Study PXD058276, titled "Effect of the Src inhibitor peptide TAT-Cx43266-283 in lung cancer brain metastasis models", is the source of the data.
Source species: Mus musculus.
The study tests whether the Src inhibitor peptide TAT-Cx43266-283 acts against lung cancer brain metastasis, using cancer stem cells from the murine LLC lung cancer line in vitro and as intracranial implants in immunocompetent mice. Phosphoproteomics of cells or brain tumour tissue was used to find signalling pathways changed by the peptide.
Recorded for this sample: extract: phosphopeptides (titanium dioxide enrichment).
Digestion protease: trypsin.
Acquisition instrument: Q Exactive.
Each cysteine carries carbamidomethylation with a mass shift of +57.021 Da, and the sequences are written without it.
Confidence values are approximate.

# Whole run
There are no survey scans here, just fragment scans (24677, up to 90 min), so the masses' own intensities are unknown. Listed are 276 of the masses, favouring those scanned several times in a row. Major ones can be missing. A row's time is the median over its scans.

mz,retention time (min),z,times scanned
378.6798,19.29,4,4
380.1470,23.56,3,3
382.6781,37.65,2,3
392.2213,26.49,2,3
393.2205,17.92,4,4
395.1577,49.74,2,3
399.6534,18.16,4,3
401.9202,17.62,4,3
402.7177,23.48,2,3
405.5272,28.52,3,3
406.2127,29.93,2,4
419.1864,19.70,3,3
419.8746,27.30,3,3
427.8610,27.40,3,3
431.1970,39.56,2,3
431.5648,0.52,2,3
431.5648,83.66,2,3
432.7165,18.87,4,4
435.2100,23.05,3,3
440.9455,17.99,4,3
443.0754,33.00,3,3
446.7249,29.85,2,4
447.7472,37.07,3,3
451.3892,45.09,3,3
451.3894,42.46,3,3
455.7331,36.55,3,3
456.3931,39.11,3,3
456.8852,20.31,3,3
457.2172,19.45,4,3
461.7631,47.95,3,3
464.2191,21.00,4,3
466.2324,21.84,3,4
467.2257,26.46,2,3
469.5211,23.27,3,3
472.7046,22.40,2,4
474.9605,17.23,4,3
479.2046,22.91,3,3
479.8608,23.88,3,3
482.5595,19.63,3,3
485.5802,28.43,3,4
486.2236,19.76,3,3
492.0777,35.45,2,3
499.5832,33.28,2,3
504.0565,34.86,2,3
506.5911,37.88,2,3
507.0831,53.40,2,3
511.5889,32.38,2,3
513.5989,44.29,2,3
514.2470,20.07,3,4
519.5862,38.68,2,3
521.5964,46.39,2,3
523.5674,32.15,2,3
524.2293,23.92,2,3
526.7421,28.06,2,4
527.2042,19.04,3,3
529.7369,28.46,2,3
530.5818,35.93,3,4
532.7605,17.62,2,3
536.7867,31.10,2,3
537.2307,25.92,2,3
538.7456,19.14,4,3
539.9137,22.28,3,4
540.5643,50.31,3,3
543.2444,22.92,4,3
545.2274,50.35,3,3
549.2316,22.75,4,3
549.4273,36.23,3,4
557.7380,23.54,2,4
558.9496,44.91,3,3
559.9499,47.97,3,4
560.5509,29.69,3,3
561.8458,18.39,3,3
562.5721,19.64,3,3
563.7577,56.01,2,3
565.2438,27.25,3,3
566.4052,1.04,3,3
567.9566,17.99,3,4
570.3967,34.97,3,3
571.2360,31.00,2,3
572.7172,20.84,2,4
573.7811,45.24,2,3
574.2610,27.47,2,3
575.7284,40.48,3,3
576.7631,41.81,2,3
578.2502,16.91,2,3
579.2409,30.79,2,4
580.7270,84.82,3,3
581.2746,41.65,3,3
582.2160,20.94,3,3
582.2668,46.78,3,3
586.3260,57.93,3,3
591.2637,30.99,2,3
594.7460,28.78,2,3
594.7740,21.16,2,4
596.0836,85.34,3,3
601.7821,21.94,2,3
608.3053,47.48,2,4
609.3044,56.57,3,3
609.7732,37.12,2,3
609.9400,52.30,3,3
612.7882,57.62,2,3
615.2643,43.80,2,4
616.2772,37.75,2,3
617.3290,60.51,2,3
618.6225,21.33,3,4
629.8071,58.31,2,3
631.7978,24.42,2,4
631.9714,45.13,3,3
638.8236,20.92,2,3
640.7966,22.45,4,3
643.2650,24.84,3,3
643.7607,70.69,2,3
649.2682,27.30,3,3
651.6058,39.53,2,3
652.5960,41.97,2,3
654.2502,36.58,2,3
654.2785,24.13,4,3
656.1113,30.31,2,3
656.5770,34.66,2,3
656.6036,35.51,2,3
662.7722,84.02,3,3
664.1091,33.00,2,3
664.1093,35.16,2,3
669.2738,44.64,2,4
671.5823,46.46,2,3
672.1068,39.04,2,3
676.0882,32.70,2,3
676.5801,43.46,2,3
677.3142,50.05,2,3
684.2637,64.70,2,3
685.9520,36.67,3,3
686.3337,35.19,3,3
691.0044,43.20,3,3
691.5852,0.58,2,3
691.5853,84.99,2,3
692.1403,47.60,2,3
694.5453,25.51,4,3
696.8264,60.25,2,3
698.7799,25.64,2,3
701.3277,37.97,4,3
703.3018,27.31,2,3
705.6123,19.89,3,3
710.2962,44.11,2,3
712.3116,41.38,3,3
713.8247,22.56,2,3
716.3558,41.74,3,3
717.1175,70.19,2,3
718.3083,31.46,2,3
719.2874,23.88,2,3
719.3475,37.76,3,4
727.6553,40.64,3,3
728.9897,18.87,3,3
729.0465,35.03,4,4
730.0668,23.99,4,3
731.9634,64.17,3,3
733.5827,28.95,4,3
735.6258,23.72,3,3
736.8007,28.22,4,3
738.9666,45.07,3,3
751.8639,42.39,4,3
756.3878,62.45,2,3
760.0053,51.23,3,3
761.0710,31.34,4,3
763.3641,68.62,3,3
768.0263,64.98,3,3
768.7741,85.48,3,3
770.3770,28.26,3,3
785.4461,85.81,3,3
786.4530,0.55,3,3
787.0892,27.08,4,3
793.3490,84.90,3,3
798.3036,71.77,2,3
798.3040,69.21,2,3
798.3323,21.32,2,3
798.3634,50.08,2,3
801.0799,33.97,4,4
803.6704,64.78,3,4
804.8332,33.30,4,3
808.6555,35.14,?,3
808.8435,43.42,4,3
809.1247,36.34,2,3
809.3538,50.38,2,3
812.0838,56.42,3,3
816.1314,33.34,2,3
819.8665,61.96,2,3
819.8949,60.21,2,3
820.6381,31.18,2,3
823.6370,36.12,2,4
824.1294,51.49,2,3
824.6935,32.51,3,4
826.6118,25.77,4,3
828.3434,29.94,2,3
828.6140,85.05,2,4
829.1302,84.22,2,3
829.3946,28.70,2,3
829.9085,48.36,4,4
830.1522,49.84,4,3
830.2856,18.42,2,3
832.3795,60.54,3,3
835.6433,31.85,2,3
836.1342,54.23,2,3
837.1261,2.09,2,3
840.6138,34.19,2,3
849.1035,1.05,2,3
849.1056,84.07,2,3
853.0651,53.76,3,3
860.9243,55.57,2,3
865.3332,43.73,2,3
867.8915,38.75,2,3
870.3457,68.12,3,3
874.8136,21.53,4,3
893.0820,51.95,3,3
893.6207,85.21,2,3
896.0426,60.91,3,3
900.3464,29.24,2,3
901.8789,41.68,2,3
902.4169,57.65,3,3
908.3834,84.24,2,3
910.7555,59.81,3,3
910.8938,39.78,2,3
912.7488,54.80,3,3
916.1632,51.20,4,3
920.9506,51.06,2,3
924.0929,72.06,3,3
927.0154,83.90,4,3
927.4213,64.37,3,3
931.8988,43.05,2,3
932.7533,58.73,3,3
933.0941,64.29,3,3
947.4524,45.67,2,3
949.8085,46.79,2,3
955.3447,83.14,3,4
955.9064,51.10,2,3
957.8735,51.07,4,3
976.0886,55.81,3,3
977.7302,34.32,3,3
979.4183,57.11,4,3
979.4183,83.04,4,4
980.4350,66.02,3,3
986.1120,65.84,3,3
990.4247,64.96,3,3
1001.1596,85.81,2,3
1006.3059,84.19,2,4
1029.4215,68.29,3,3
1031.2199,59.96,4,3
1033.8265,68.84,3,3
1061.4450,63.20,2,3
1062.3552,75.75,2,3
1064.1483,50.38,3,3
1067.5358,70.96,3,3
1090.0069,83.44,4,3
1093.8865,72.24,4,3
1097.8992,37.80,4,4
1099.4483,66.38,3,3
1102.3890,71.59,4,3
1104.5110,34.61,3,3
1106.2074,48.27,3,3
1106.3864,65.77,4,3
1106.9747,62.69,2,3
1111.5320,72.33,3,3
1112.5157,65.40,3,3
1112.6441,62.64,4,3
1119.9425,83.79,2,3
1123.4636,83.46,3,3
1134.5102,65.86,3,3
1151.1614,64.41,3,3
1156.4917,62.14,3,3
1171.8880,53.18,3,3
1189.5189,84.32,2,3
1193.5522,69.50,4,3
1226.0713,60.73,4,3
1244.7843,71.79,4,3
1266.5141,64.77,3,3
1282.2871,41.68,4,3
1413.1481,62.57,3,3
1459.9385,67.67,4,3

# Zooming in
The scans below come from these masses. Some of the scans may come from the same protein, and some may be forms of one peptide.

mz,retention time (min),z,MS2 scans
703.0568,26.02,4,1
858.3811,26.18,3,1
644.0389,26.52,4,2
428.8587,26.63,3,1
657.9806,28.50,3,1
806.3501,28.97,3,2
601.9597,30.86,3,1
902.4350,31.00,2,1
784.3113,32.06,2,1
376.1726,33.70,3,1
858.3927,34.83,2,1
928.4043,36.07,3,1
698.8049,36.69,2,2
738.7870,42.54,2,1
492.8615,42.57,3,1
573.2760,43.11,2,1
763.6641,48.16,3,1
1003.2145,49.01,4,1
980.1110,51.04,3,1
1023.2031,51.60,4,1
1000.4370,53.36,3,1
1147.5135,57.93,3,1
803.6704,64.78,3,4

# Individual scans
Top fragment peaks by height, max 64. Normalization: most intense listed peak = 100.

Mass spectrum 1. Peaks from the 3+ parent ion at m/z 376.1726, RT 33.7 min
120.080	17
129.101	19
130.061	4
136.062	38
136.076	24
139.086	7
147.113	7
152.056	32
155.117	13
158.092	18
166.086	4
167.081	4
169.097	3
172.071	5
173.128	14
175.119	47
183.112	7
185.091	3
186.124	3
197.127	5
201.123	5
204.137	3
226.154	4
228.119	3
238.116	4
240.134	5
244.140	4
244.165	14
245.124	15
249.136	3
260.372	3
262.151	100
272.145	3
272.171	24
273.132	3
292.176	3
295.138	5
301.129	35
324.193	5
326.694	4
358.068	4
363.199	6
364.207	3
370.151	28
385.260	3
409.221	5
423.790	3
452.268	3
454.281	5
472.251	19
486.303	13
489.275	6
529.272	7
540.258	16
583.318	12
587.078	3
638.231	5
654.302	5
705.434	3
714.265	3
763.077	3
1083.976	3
Ions assigned: 136.08: imm Y; 158.09: y1-NH3; 172.07: int(GN); 173.13: int(IS-CO); 175.12: y1; 183.11: int(IS-H2O); 201.12: int(IS); 244.14: y2-H2O; 245.12: y2-NH3; 262.15: y2; 273.13: a2; 301.13: b2; 370.15: b3-H3PO4; 472.25: y4-NH3; 489.28: y4; 529.27: y5-NH3; 540.26: b5-H3PO4; 638.23: b5; 654.30: b6-H3PO4
Call: YHS(+79.97)LGNISR
How sure: confident
Not ruled out: none

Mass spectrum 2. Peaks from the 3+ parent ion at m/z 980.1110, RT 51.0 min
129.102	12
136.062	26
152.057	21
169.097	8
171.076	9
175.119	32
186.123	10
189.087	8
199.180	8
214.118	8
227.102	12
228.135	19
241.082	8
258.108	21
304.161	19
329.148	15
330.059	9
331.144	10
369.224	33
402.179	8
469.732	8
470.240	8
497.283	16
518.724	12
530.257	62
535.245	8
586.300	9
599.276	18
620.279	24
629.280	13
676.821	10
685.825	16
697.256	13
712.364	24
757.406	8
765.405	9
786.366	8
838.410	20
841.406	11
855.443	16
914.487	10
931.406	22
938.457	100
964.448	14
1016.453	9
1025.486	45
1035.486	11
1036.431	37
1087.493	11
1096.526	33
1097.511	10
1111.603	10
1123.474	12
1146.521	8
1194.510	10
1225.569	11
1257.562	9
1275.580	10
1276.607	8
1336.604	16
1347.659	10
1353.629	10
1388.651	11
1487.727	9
Ions assigned: 171.08: b2-H2O; 175.12: y1; 189.09: b2; 227.10: int(PE); 228.14: int(VQ); 258.11: int(QE); 304.16: y2; 329.15: int(QEA); 469.73: y8-H3PO4^2; 518.72: y8^2; 530.26: y4; 535.25: b11-H2O^2; 599.28: y5-H3PO4; 629.28: b13-H2O^2; 685.83: b14-H2O^2; 697.26: y5; 712.36: y6-H3PO4; 786.37: b8; 841.41: y7-H3PO4; 938.46: y8-H3PO4; 1016.45: b10; 1025.49: y9-H3PO4; 1036.43: y8; 1087.49: b11; 1096.53: y10-H3PO4; 1123.47: y9; 1194.51: y10; 1225.57: y11-H3PO4; 1257.56: b13-H2O; 1275.58: b13; 1353.63: y12-H3PO4; 1388.65: b14; 1487.73: b15
Call: TSEAGPDKETASTLVQEASPELS(+79.97)PEER
How sure: confident
Not ruled out: none

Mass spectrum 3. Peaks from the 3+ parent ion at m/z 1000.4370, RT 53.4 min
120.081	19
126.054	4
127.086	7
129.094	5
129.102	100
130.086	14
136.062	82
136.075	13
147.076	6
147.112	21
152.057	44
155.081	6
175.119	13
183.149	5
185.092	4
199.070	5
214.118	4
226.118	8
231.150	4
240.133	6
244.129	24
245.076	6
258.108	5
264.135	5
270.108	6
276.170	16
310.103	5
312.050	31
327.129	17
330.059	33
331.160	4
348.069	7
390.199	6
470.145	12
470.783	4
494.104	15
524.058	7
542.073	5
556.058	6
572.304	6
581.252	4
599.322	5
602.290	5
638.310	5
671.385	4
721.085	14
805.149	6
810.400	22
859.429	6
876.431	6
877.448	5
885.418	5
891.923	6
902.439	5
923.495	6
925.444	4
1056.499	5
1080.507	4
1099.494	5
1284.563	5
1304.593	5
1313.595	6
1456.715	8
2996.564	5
Ions assigned: -
Call: unknown

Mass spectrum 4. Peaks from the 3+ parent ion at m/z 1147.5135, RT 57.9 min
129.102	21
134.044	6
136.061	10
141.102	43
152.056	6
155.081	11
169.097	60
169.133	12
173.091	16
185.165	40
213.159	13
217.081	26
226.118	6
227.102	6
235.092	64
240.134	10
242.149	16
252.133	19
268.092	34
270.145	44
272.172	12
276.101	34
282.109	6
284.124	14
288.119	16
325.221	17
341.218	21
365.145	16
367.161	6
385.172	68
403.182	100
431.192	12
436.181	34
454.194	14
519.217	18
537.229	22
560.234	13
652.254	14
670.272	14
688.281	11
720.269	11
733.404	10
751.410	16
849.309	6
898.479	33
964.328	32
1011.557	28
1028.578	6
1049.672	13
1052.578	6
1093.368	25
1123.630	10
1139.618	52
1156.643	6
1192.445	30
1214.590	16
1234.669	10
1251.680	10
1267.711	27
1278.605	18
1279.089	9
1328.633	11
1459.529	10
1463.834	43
Ions assigned: 134.04: y1; 141.10: int(PA-CO); 155.08: int(PG); 169.10: int(PA); 173.09: int(AT); 185.17: a2; 213.16: b2; 217.08: y2-H2O; 235.09: y2; 242.15: int(IQ); 252.13: int(PAT-H2O); 270.15: int(PAT); 284.12: int(DPA); 288.12: y3-H2O; 325.22: int(KPV); 341.22: b3; 385.17: y4-H2O; 403.18: y4; 431.19: int(PGFE); 560.23: int(PGFEE); 688.28: y7-H3PO4; 720.27: int(PGFEEC); 733.40: b7-H2O; 751.41: b7; 898.48: b8; 1011.56: b9; 1139.62: b10; 1267.71: b11; 1278.61: b22^2; 1463.83: b13
Call: VIQATTHFLQKPVPGFEECEDEVTS(+79.97)DPATD
How sure: likely
Not ruled out: VIQATTHFLQKPVPGFEECEDEVT(+79.97)SDPATD (unlikely)
The peaks do not settle the modification site.

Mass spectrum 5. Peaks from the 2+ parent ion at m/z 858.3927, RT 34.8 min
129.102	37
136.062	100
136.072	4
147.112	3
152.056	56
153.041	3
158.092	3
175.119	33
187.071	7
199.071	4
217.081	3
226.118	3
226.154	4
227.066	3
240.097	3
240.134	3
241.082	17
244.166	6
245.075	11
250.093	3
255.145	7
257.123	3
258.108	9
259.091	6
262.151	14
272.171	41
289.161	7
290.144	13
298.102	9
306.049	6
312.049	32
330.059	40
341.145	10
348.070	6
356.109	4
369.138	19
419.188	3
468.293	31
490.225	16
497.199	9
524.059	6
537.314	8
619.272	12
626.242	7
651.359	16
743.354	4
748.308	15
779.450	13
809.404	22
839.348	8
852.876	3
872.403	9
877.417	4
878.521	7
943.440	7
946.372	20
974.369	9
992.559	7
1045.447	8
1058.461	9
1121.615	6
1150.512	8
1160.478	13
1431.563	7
Ions assigned: 158.09: y1-NH3; 175.12: y1; 240.10: int(EGA-H2O); 241.08: b2; 255.15: y2-NH3; 257.12: int(GAQ); 258.11: int(EGA); 272.17: y2; 298.10: b3; 341.15: a4; 369.14: b4; 468.29: y4; 497.20: b5; 537.31: y5-H3PO4; 626.24: b6; 651.36: y6-H3PO4; 779.45: y7-H3PO4; 809.40: parent-H3PO4^2; 839.35: b8; 878.52: y8-H3PO4; 992.56: y9-H3PO4; 1121.62: y10-H3PO4; 1150.51: b11-H3PO4
Call: (-17.03)-QEGAQENVKNS(+79.97)PVPR
How sure: confident
Not ruled out: none

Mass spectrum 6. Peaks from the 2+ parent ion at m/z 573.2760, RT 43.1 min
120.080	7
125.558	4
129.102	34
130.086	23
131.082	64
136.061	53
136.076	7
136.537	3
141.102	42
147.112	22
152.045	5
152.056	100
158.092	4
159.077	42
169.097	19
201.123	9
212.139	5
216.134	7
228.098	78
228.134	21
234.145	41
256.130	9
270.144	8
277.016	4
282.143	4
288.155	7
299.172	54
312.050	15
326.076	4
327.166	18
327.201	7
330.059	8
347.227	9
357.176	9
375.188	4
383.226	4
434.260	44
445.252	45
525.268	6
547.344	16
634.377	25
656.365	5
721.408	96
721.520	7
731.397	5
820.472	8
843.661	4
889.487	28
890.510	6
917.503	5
Ions assigned: 129.10: y1-H2O; 130.09: y1-NH3; 131.08: a2; 147.11: y1; 159.08: b2; 201.12: int(SI); 216.13: y2-H2O; 228.10: b3-H3PO4; 234.15: y2; 270.14: int(SSI-H2O); 288.16: int(SSI); 326.08: b3; 327.17: b4-H3PO4; 347.23: y3; 375.19: int(SSIS); 434.26: y4; 445.25: y9-H3PO4^2; 547.34: y5; 634.38: y6; 721.41: y7; 820.47: y8; 889.49: y9-H3PO4
Call: SAS(+79.97)VSSISLSK
How sure: confident
Not ruled out: none

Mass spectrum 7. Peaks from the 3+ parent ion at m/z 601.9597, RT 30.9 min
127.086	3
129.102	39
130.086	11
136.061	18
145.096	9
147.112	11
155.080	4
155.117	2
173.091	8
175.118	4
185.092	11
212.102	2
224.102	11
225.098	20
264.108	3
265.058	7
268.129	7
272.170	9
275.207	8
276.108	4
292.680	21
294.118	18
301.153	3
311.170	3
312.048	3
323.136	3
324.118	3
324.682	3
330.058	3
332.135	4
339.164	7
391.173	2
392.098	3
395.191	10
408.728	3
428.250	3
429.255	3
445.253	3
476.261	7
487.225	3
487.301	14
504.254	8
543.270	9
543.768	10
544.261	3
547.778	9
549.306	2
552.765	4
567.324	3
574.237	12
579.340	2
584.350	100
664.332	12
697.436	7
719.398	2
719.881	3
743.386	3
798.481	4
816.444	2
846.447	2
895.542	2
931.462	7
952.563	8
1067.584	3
Ions assigned: 175.12: y1; 265.06: b2; 268.13: b3-H3PO4; 272.17: y2; 292.68: y5^2; 339.16: b4-H3PO4; 487.30: y4; 567.32: y5-NH3; 584.35: y5; 697.44: y6; 719.88: y14^2; 798.48: y7; 895.54: y8; 952.56: y9; 1067.58: y10
Call: S(+79.97)PTAGDKDGPTLPSKPR
How sure: possible
Not ruled out: SPT(+79.97)AGDKDGPTLPSKPR (possible)
The peaks do not settle the modification site.

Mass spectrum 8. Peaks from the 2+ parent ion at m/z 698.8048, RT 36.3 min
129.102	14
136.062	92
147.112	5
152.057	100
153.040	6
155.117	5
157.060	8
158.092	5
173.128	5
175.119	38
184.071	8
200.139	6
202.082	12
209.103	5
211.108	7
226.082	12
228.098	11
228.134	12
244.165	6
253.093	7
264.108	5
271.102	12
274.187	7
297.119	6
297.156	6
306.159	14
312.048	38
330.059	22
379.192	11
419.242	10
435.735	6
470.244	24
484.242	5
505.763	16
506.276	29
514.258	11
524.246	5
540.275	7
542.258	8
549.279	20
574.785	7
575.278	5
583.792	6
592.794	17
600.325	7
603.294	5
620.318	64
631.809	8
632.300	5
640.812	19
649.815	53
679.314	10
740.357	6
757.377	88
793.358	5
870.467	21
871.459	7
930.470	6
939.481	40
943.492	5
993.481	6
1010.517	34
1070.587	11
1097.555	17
Ions assigned: 158.09: y1-NH3; 175.12: y1; 184.07: b3-H2O; 202.08: b3; 271.10: b4-H2O; 306.16: y2; 379.19: y6^2; 419.24: y3; 435.74: y7^2; 470.24: y8-H3PO4^2; 505.76: y9-H3PO4^2; 506.28: y4; 542.26: b7-H3PO4; 549.28: y10-H3PO4^2; 592.79: y11-H3PO4^2; 603.29: y5-NH3; 620.32: y5; 649.82: parent-H3PO4^2; 679.31: b8-H3PO4; 740.36: y6-NH3; 757.38: y6; 793.36: b9-H3PO4; 870.47: y7; 939.48: y8-H3PO4; 993.48: b11-H3PO4; 1010.52: y9-H3PO4; 1097.56: y10-H3PO4
Call: GGSSAS(+79.97)LHNSLMR
How sure: confident
Not ruled out: none

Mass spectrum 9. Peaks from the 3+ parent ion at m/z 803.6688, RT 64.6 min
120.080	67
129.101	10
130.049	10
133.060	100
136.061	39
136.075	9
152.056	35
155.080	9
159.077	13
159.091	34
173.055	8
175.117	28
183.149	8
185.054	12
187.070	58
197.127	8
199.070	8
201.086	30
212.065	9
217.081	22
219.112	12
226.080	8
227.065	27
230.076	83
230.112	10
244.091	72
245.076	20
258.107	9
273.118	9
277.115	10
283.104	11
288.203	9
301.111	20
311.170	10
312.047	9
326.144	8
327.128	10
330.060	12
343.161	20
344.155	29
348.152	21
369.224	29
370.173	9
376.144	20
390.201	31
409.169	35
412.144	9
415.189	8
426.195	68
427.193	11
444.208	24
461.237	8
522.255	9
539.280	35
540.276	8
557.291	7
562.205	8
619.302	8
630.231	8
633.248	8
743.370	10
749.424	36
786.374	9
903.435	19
Ions assigned: -
Call: unknown

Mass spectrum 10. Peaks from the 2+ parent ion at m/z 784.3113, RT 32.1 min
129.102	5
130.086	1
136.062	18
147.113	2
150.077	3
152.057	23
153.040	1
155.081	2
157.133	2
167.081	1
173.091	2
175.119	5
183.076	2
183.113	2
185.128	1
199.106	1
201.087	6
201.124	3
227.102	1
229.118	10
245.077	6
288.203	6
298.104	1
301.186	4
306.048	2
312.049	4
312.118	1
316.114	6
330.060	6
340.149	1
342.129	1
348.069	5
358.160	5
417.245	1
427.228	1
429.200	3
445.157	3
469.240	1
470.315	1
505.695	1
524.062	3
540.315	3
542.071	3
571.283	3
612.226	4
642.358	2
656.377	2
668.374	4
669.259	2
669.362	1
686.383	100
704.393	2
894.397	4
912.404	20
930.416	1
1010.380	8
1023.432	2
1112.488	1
Ions assigned: 129.10: y1-H2O; 130.09: y1-NH3; 147.11: y1; 201.12: a2; 229.12: b2; 298.10: int(DEA-H2O); 301.19: y3; 316.11: int(DEA); 340.15: b3-H2O; 342.13: int(PED); 358.16: b3; 427.23: y5-H3PO4; 429.20: b4; 445.16: int(DEAE); 505.70: y10^2; 571.28: y7-H3PO4; 669.26: y7; 912.40: y10-H3PO4; 1010.38: y10; 1112.49: y12-H3PO4
Call: LDEAEPEDSGGS(+79.97)PGK
How sure: probable
Not ruled out: LDEAEPEDS(+79.97)GGSPGK (unlikely)
The peaks do not settle the modification site.

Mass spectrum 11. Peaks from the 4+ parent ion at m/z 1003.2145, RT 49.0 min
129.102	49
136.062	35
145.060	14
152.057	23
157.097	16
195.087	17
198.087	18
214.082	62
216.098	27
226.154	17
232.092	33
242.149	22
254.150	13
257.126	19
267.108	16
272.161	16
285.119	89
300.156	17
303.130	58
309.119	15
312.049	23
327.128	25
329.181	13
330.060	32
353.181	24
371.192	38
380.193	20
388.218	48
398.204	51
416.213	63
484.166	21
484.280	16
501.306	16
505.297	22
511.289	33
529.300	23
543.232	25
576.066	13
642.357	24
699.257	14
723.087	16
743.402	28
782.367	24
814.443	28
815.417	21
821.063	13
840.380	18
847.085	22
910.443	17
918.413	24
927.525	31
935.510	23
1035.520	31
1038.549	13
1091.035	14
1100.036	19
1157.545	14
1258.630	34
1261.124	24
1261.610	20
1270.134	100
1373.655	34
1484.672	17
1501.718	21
Ions assigned: 129.10: y1-H2O; 145.06: b2; 198.09: int(QS-H2O); 214.08: b3-H2O; 216.10: int(QS); 226.15: int(PK); 232.09: b3; 242.15: int(LQ); 254.15: int(SAL-H2O); 272.16: int(SAL); 285.12: b4-H2O; 300.16: int(DLA); 303.13: b4; 329.18: int(LQS); 388.22: a5; 398.20: b5-H2O; 416.21: b5; 501.31: a6; 505.30: y5; 511.29: b6-H2O; 529.30: b6; 642.36: y6; 743.40: y7; 814.44: y8; 815.42: y15^2; 847.09: y23^3; 927.53: y9; 1035.52: y19^2; 1091.04: y20-H2O^2; 1100.04: y20^2; 1157.55: y21^2; 1258.63: y12; 1261.12: y23-H2O^2; 1261.61: y23-NH3^2; 1270.13: y23^2; 1373.66: y13; 1484.67: b27^2; 1501.72: y14
Call: SGSALLQSQS(+79.97)STEDPKDEPTELKQDSEDLATHSSALK
How sure: unlikely
Not ruled out: SGSALLQSQSS(+79.97)TEDPKDEPTELKQDSEDLATHSSALK (unlikely); SGSALLQS(+79.97)QSSTEDPKDEPTELKQDSEDLATHSSALK (unlikely); SGSALLQSQSST(+79.97)EDPKDEPTELKQDSEDLATHSSALK (unlikely)
The peaks do not settle the modification site.

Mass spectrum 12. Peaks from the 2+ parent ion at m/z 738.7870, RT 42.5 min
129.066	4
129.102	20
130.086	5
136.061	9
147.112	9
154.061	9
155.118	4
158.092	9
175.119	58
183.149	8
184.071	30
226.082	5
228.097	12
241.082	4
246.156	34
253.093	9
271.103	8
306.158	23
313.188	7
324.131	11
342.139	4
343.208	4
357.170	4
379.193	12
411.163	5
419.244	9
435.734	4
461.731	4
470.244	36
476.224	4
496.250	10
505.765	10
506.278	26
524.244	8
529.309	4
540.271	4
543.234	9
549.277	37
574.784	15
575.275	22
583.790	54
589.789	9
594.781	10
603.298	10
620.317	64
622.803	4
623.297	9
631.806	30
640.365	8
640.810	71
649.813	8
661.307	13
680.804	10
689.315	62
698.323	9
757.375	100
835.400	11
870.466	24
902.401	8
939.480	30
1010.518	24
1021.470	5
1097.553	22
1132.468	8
Relative to scan 8, this peptide measures about 79.96 Da heavier. Recurring here: that scan's y2, y3, y4, y5, y6, y6^2, y7 and y7^2.
Ions assigned: 158.09: y1-NH3; 175.12: y1; 184.07: b3-H3PO4; 271.10: b4-H3PO4; 306.16: y2; 342.14: b5-H3PO4; 379.19: y6^2; 419.24: y3; 435.73: y7^2; 470.24: y8-H3PO4^2; 505.77: y9-H3PO4^2; 506.28: y4; 549.28: y10-H3PO4^2; 603.30: y5-NH3; 620.32: y5; 757.38: y6; 870.47: y7; 939.48: y8-H3PO4; 1010.52: y9-H3PO4; 1097.55: y10-H3PO4
Call: GGS(+79.97)SAS(+79.97)LHNSLMR
How sure: confident
Not ruled out: none

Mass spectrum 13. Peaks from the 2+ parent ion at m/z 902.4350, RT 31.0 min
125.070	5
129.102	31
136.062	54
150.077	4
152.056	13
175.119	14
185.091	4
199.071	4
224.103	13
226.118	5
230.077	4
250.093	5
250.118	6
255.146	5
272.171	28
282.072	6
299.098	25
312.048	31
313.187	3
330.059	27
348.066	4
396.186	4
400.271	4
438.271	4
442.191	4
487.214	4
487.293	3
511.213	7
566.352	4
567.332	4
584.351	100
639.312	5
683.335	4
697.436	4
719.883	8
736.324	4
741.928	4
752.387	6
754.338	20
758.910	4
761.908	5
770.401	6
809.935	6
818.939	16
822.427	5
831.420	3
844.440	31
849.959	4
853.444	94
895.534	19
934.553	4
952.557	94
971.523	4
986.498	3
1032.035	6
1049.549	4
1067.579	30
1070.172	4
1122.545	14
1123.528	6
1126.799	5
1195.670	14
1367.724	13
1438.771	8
Ions assigned: 175.12: y1; 185.09: int(PS); 255.15: y2-NH3; 272.17: y2; 313.19: int(PSK); 396.19: b5-H3PO4; 400.27: y3; 442.19: int(PTAGD); 487.29: y4; 511.21: b6-H3PO4; 567.33: y5-NH3; 584.35: y5; 639.31: b7-H3PO4; 697.44: y6; 719.88: y14^2; 754.34: b8-H3PO4; 761.91: y15-NH3^2; 770.40: y15^2; 809.94: y16-H2O^2; 818.94: y16^2; 853.44: parent-H3PO4^2; 895.53: y8; 934.55: y9-H2O; 952.56: y9; 1067.58: y10; 1122.55: b12-H3PO4; 1195.67: y11; 1367.72: y13; 1438.77: y14
Call: S(+79.97)PTAGDKDGPTLPSKPR
How sure: confident
Not ruled out: none

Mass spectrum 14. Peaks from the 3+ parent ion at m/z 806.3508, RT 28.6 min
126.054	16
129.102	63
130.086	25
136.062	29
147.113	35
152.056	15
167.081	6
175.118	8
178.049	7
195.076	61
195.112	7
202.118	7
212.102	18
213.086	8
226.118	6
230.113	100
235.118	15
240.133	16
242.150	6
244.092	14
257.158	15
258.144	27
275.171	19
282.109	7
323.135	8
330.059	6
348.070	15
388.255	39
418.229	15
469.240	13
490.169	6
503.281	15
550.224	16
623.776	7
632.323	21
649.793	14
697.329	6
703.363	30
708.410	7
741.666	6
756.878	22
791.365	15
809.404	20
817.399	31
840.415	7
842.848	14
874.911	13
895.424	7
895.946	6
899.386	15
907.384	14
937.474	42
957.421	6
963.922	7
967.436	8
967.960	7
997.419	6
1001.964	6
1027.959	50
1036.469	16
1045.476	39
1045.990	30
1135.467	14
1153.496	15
Ions assigned: 129.10: y1-H2O; 130.09: y1-NH3; 147.11: y1; 202.12: a2; 212.10: b2-H2O; 213.09: b2-NH3; 226.12: int(PQ); 230.11: b2; 235.12: int(PH); 242.15: int(LQ); 244.09: int(QD); 257.16: y2-H2O; 258.14: y2-NH3; 275.17: y2; 388.26: y3; 469.24: y8^2; 503.28: y4; 550.22: int(PHAED); 632.32: y5; 703.36: y6; 817.40: y14^2; 840.42: y7; 874.91: y15^2; 937.47: y8; 1001.96: y18-H3PO4^2; 1045.48: y19-H3PO4^2
Call: TQSS(+79.97)GQDGRPQEEPHAEDLQK
How sure: probable
Not ruled out: TQS(+79.97)SGQDGRPQEEPHAEDLQK (unlikely)
The peaks do not settle the modification site.

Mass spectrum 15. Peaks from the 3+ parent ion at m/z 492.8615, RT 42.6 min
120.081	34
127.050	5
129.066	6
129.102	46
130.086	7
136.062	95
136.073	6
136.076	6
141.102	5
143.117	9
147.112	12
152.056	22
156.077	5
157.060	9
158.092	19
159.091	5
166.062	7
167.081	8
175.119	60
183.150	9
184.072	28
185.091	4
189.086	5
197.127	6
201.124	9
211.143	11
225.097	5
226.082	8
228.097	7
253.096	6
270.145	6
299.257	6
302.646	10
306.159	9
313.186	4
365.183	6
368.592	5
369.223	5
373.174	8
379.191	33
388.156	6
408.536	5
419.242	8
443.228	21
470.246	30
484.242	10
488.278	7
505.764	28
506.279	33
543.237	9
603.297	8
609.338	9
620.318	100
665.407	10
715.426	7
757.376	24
Same neutral mass as scan 12, in a different charge state and at about the same time. Recurring here: scan 12's y1, y2, y3, y4, y5, y6 and y6^2.
Ions assigned: 158.09: y1-NH3; 175.12: y1; 184.07: b3-H3PO4; 201.12: int(SL); 306.16: y2; 379.19: y6^2; 419.24: y3; 470.25: y8-H3PO4^2; 505.76: y9-H3PO4^2; 506.28: y4; 620.32: y5; 757.38: y6
Call: GGS(+79.97)SAS(+79.97)LHNSLMR
How sure: likely
Not ruled out: GGSS(+79.97)AS(+79.97)LHNSLMR (unlikely)
The peaks do not settle the modification site.

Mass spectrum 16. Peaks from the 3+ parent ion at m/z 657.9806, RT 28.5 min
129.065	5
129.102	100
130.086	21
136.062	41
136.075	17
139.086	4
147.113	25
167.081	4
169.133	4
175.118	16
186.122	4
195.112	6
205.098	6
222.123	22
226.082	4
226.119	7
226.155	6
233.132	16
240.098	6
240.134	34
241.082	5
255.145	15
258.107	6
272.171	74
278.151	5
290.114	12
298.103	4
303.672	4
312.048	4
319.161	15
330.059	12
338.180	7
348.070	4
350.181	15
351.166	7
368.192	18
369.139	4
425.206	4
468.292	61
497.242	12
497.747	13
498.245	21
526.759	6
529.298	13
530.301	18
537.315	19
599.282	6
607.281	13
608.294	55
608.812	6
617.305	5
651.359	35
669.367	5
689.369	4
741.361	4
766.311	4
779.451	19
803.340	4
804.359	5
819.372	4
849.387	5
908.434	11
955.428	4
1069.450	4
Against scan 5, this peptide measures about 256.15 Da heavier. Shared peaks include scan 5's y1, y2 and y4.
Ions assigned: 129.07: int(GA); 175.12: y1; 186.12: y3^2; 222.12: b2-H2O; 240.10: int(QE-H2O); 240.13: b2; 255.15: y2-NH3; 258.11: int(QE); 272.17: y2; 350.18: b3-H2O; 351.17: b3-NH3; 368.19: b3; 468.29: y4; 537.32: y5-H3PO4; 607.28: b6-H2O; 651.36: y6-H3PO4; 689.37: y13-H3PO4^2; 779.45: y7-H3PO4
Call: (-17.03)-QKQEGAQENVKNS(+79.97)PVPR
How sure: confident
Not ruled out: none

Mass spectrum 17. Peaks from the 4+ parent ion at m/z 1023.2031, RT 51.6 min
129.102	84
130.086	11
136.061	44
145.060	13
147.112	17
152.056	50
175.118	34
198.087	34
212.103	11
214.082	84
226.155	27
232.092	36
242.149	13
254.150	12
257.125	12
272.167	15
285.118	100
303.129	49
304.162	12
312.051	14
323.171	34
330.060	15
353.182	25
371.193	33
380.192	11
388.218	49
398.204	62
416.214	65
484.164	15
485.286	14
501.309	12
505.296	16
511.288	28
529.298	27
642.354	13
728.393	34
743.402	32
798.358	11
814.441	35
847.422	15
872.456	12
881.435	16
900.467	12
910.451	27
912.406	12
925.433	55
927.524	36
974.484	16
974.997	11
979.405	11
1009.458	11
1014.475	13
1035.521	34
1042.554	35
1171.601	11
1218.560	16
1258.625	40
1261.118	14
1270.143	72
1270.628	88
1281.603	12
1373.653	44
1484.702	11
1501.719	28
Ions assigned: 129.10: y1-H2O; 130.09: y1-NH3; 145.06: b2; 147.11: y1; 214.08: b3-H2O; 226.16: int(PK); 232.09: b3; 242.15: int(LQ); 285.12: b4-H2O; 303.13: b4; 388.22: a5; 398.20: b5-H2O; 416.21: b5; 505.30: y5; 511.29: b6-H2O; 529.30: b6; 642.35: y6; 743.40: y7; 814.44: y8; 872.46: b9; 927.52: y9; 1035.52: y19^2; 1042.55: y10; 1171.60: y11; 1258.63: y12; 1261.12: y23-H2O^2; 1270.14: y23^2; 1373.65: y13; 1484.70: y14-NH3; 1501.72: y14
Call: SGSALLQSQS(+79.97)S(+79.97)TEDPKDEPTELKQDSEDLATHSSALK
How sure: unlikely
Not ruled out: SGSALLQS(+79.97)QS(+79.97)STEDPKDEPTELKQDSEDLATHSSALK (unlikely); SGSALLQS(+79.97)QSS(+79.97)TEDPKDEPTELKQDSEDLATHSSALK (unlikely); SGSALLQSQSS(+79.97)T(+79.97)EDPKDEPTELKQDSEDLATHSSALK (unlikely)
The peaks do not settle the modification site.

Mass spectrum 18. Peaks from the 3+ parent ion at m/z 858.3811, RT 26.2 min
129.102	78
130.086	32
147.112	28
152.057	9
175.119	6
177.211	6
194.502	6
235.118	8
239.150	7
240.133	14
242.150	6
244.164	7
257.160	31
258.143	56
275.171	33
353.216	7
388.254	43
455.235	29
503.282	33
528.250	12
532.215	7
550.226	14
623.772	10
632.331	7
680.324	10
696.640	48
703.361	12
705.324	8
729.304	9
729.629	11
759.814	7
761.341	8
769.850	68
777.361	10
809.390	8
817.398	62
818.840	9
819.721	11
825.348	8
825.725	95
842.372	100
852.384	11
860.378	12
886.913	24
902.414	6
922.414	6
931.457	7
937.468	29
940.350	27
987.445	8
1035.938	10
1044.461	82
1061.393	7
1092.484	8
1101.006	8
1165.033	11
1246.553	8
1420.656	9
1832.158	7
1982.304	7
Relative to scan 14, this peptide measures about 156.09 Da heavier. Recurring here: that scan's y1, y2, y3, y4, y5, y6, y8 and y14^2.
Ions assigned: 129.10: y1-H2O; 130.09: y1-NH3; 147.11: y1; 235.12: int(PH); 242.15: int(LQ); 257.16: y2-H2O; 258.14: y2-NH3; 275.17: y2; 388.25: y3; 455.24: b4-H3PO4; 503.28: y4; 528.25: b10-H3PO4^2; 550.23: int(PHAED); 632.33: y5; 703.36: y6; 705.32: b13-H3PO4^2; 769.85: b14-H3PO4^2; 817.40: y14^2; 818.84: b14^2; 825.73: parent-H3PO4^3; 842.37: b8-H3PO4; 852.38: parent-H2O^3; 886.91: b16-H3PO4^2; 922.41: b17-H3PO4^2; 937.47: y8; 940.35: b8; 1035.94: b18^2; 1044.46: b19-H3PO4^2; 1101.01: b20-H3PO4^2; 1165.03: b21-H3PO4^2; 1420.66: y12
Call: RTQS(+79.97)SGQDGRPQEEPHAEDLQK
How sure: possible
Not ruled out: RTQSS(+79.97)GQDGRPQEEPHAEDLQK (unlikely); RT(+79.97)QSSGQDGRPQEEPHAEDLQK (unlikely)
The peaks do not settle the modification site.

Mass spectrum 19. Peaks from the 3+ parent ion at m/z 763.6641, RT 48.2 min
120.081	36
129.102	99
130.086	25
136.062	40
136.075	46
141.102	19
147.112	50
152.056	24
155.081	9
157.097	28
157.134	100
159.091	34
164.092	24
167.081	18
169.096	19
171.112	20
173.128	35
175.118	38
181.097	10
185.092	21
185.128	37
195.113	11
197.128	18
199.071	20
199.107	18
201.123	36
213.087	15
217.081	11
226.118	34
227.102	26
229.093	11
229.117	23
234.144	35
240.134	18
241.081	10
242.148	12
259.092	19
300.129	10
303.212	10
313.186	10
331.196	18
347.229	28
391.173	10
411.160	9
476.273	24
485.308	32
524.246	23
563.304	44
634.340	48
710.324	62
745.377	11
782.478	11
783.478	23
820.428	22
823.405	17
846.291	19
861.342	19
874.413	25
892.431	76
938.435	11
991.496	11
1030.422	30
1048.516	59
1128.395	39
Ions assigned: 129.10: y1-H2O; 130.09: y1-NH3; 147.11: y1; 157.13: a2; 185.13: b2; 234.14: y2; 347.23: y3; 476.27: y4; 563.30: y5; 634.34: y6; 745.38: y7-H2O; 874.41: y8-H2O; 892.43: y8; 991.50: y9; 1030.42: b9-H3PO4; 1048.52: y10; 1128.40: b9
Call: AIEKDS(+79.97)CEDIGVEEASELSK
How sure: confident
Not ruled out: none

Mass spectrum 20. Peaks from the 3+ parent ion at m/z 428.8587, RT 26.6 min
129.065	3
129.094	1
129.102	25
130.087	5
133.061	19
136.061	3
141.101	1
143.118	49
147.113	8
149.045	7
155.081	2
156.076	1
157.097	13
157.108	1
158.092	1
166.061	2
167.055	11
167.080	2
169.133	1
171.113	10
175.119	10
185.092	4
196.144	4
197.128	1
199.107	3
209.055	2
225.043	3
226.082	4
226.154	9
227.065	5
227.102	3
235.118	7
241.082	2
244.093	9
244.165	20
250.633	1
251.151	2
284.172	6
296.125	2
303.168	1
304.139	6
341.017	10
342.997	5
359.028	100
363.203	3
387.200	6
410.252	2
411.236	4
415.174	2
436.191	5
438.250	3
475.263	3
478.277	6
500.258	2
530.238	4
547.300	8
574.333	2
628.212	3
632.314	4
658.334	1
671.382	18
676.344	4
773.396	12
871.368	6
Ions assigned: 129.10: y1-H2O; 130.09: y1-NH3; 143.12: a2; 147.11: y1; 171.11: b2; 226.15: y2-H2O; 244.17: y2; 387.20: y7-H3PO4^2; 436.19: y7^2; 478.28: y4; 547.30: y5-H3PO4; 628.21: int(PES(+79.97)PH); 676.34: y6-H3PO4; 773.40: y7-H3PO4; 871.37: y7
Call: GLDQPES(+79.97)PHPK
How sure: confident
Not ruled out: none

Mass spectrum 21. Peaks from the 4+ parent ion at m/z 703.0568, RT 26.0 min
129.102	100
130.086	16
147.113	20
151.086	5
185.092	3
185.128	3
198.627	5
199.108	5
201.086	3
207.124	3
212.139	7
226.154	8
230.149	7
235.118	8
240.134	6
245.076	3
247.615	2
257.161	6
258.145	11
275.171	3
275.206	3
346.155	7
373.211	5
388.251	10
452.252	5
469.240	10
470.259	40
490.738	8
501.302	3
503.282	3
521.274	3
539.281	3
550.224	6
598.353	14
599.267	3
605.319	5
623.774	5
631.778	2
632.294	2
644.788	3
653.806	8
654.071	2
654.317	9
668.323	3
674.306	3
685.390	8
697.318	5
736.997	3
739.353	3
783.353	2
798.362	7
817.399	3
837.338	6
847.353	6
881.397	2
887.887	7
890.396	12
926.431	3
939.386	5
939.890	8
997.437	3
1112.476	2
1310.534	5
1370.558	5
Against scan 14, the neutral mass is about 392.17 Da heavier. Shared peaks include that scan's y1, y2, y3, y4, y8^2 and y14^2.
Ions assigned: 129.10: y1-H2O; 130.09: y1-NH3; 147.11: y1; 198.63: b3-H3PO4^2; 247.62: b3^2; 257.16: y2-H2O; 258.15: y2-NH3; 275.17: y2; 346.16: b5-H3PO4^2; 388.25: y3; 469.24: y8^2; 503.28: y4; 550.22: int(PHAED); 817.40: y14^2; 887.89: b15-H3PO4^2
Call: RRT(+79.97)QS(+79.97)SGQDGRPQEEPHAEDLQK
How sure: likely
Not ruled out: RRT(+79.97)QSS(+79.97)GQDGRPQEEPHAEDLQK (unlikely); RRTQS(+79.97)S(+79.97)GQDGRPQEEPHAEDLQK (unlikely)
The peaks do not settle the modification site.

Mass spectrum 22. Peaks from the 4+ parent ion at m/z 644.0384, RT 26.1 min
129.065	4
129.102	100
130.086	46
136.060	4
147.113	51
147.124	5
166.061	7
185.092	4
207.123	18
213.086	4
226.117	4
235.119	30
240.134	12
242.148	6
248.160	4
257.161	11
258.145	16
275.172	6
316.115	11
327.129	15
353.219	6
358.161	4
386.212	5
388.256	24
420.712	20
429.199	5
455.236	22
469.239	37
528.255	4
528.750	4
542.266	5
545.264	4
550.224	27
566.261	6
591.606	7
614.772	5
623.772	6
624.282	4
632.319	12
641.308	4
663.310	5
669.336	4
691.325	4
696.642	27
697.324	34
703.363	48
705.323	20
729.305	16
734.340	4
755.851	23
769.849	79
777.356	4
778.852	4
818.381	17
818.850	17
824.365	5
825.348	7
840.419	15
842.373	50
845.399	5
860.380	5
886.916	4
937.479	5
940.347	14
Against scan 14, this peptide measures about 156.09 Da heavier. Recurring here: scan 14's y1, y2, y3, y5, y6, y7, y8 and y8^2. Moved by the same mass: scan 14's b2 to 386.21 (b3 here).
Ions assigned: 129.10: y1-H2O; 130.09: y1-NH3; 147.11: y1; 207.12: int(PH-CO); 226.12: int(PQ); 235.12: int(PH); 242.15: int(LQ); 257.16: y2-H2O; 258.15: y2-NH3; 275.17: y2; 316.12: int(AED); 358.16: int(EDL); 386.21: b3; 388.26: y3; 420.71: y7^2; 429.20: int(AEDL); 455.24: b4-H3PO4; 469.24: y8^2; 528.26: b10-H3PO4^2; 542.27: b5-H3PO4; 545.26: y14^3; 550.22: int(PHAED); 632.32: y5; 663.31: int(PHAEDL); 703.36: y6; 705.32: b13-H3PO4^2; 729.31: b19^3; 769.85: b14-H3PO4^2; 818.38: b15-H3PO4^2; 818.85: b14^2; 840.42: y7; 842.37: b8-H3PO4; 886.92: b16-H3PO4^2; 937.48: y8; 940.35: b8
Call: RTQS(+79.97)SGQDGRPQEEPHAEDLQK
How sure: likely
Not ruled out: RTQSS(+79.97)GQDGRPQEEPHAEDLQK (unlikely)
The peaks do not settle the modification site.

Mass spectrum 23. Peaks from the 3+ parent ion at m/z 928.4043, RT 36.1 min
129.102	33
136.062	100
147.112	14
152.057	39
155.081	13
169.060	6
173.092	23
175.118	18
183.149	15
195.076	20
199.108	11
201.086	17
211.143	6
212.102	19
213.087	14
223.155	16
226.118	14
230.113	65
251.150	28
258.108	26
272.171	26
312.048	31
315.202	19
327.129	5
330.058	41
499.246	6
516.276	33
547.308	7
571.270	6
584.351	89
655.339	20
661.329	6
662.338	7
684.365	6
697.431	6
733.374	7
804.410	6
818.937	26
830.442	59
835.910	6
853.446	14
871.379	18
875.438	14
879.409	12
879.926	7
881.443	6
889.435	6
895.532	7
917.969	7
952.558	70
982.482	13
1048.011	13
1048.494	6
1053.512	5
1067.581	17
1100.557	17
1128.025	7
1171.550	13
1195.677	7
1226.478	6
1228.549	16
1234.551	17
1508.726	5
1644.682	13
Relative to scan 13, this peptide measures about 979.34 Da heavier. Shared peaks include scan 13's y2, y5, y6, y8, y9, y10, y11 and y16^2.
Ions assigned: 175.12: y1; 212.10: b2-H2O; 213.09: b2-NH3; 230.11: b2; 272.17: y2; 327.13: b3-NH3; 584.35: y5; 684.37: y13^2; 697.43: y6; 818.94: y16^2; 853.45: y17-H3PO4^2; 895.53: y8; 917.97: y18-H3PO4^2; 952.56: y9; 982.48: y19-H3PO4^2; 1048.01: y20-H3PO4^2; 1067.58: y10; 1128.03: y21-H3PO4^2; 1171.55: y22-H3PO4^2; 1195.68: y11; 1228.55: y23-H3PO4^2
Call: TQNSCMEES(+79.97)PTAGDKDGPTLPSKPR
How sure: confident
Not ruled out: none

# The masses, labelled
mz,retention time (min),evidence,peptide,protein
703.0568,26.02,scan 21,RRT(+79.97)QS(+79.97)SGQDGRPQEEPHAEDLQK (site uncertain),Pip5k1c
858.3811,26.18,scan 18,RTQS(+79.97)SGQDGRPQEEPHAEDLQK (site uncertain),Pip5k1c
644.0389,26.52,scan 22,RTQS(+79.97)SGQDGRPQEEPHAEDLQK (site uncertain),Pip5k1c
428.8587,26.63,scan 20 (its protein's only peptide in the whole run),GLDQPES(+79.97)PHPK,Gtf3c2 (rests on one peptide)
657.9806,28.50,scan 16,(-17.03)-QKQEGAQENVKNS(+79.97)PVPR,Gmnn
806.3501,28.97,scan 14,TQSS(+79.97)GQDGRPQEEPHAEDLQK (site uncertain),Pip5k1c
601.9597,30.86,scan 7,S(+79.97)PTAGDKDGPTLPSKPR (site uncertain),Slc24a2 (or a close relative)
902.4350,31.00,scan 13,S(+79.97)PTAGDKDGPTLPSKPR,Slc24a2 (or a close relative)
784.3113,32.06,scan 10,LDEAEPEDSGGS(+79.97)PGK (site uncertain),Chlsn
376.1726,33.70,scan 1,YHS(+79.97)LGNISR,Dmwd
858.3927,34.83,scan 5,(-17.03)-QEGAQENVKNS(+79.97)PVPR,Gmnn
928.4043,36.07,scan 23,TQNSCMEES(+79.97)PTAGDKDGPTLPSKPR,Slc24a2
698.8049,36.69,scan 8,GGSSAS(+79.97)LHNSLMR,Slc24a2 (or a close relative)
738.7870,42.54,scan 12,GGS(+79.97)SAS(+79.97)LHNSLMR,Slc24a2 (or a close relative)
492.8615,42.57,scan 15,GGS(+79.97)SAS(+79.97)LHNSLMR (site uncertain),Slc24a2 (or a close relative)
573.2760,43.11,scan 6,SAS(+79.97)VSSISLSK,Sos1
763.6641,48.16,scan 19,AIEKDS(+79.97)CEDIGVEEASELSK,Adcy9
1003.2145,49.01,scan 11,SGSALLQSQS(+79.97)STEDPKDEPTELKQDSEDLATHSSALK (site uncertain),Rnf20
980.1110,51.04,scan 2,TSEAGPDKETASTLVQEASPELS(+79.97)PEER,Chlsn
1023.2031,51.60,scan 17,SGSALLQSQS(+79.97)S(+79.97)TEDPKDEPTELKQDSEDLATHSSALK (only a guess),"Rnf20, if the peptide is right"
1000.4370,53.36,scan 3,not assigned,-
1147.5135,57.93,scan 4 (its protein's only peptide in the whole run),VIQATTHFLQKPVPGFEECEDEVTS(+79.97)DPATD (site uncertain),Fntb (rests on one peptide)
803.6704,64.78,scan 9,not assigned,-

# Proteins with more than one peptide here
- Scans 2 and 10: 2 peptides of Cholesin (Chlsn, Q9CXL3). These scans cover residues 30-56 and 169-183 of its 195 residues.
- Scans 5 and 16: 2 peptides of Geminin (Gmnn, O88513). These scans cover residues 7-23 of its 206 residues.
- Scans 7, 8, 12, 13, 15 and 23: 3 peptides of Isoform 2 of Sodium/potassium/calcium exchanger 2 (Slc24a2, Q8BUN9-2). These scans cover residues 366-390 and 394-406 of its 711 residues. 2 of the peptides could also come from a close relative.
- Scans 14, 18, 21 and 22: 3 peptides of Phosphatidylinositol 4-phosphate 5-kinase type-1 gamma (Pip5k1c, O70161). These scans cover residues 550-572 of its 661 residues.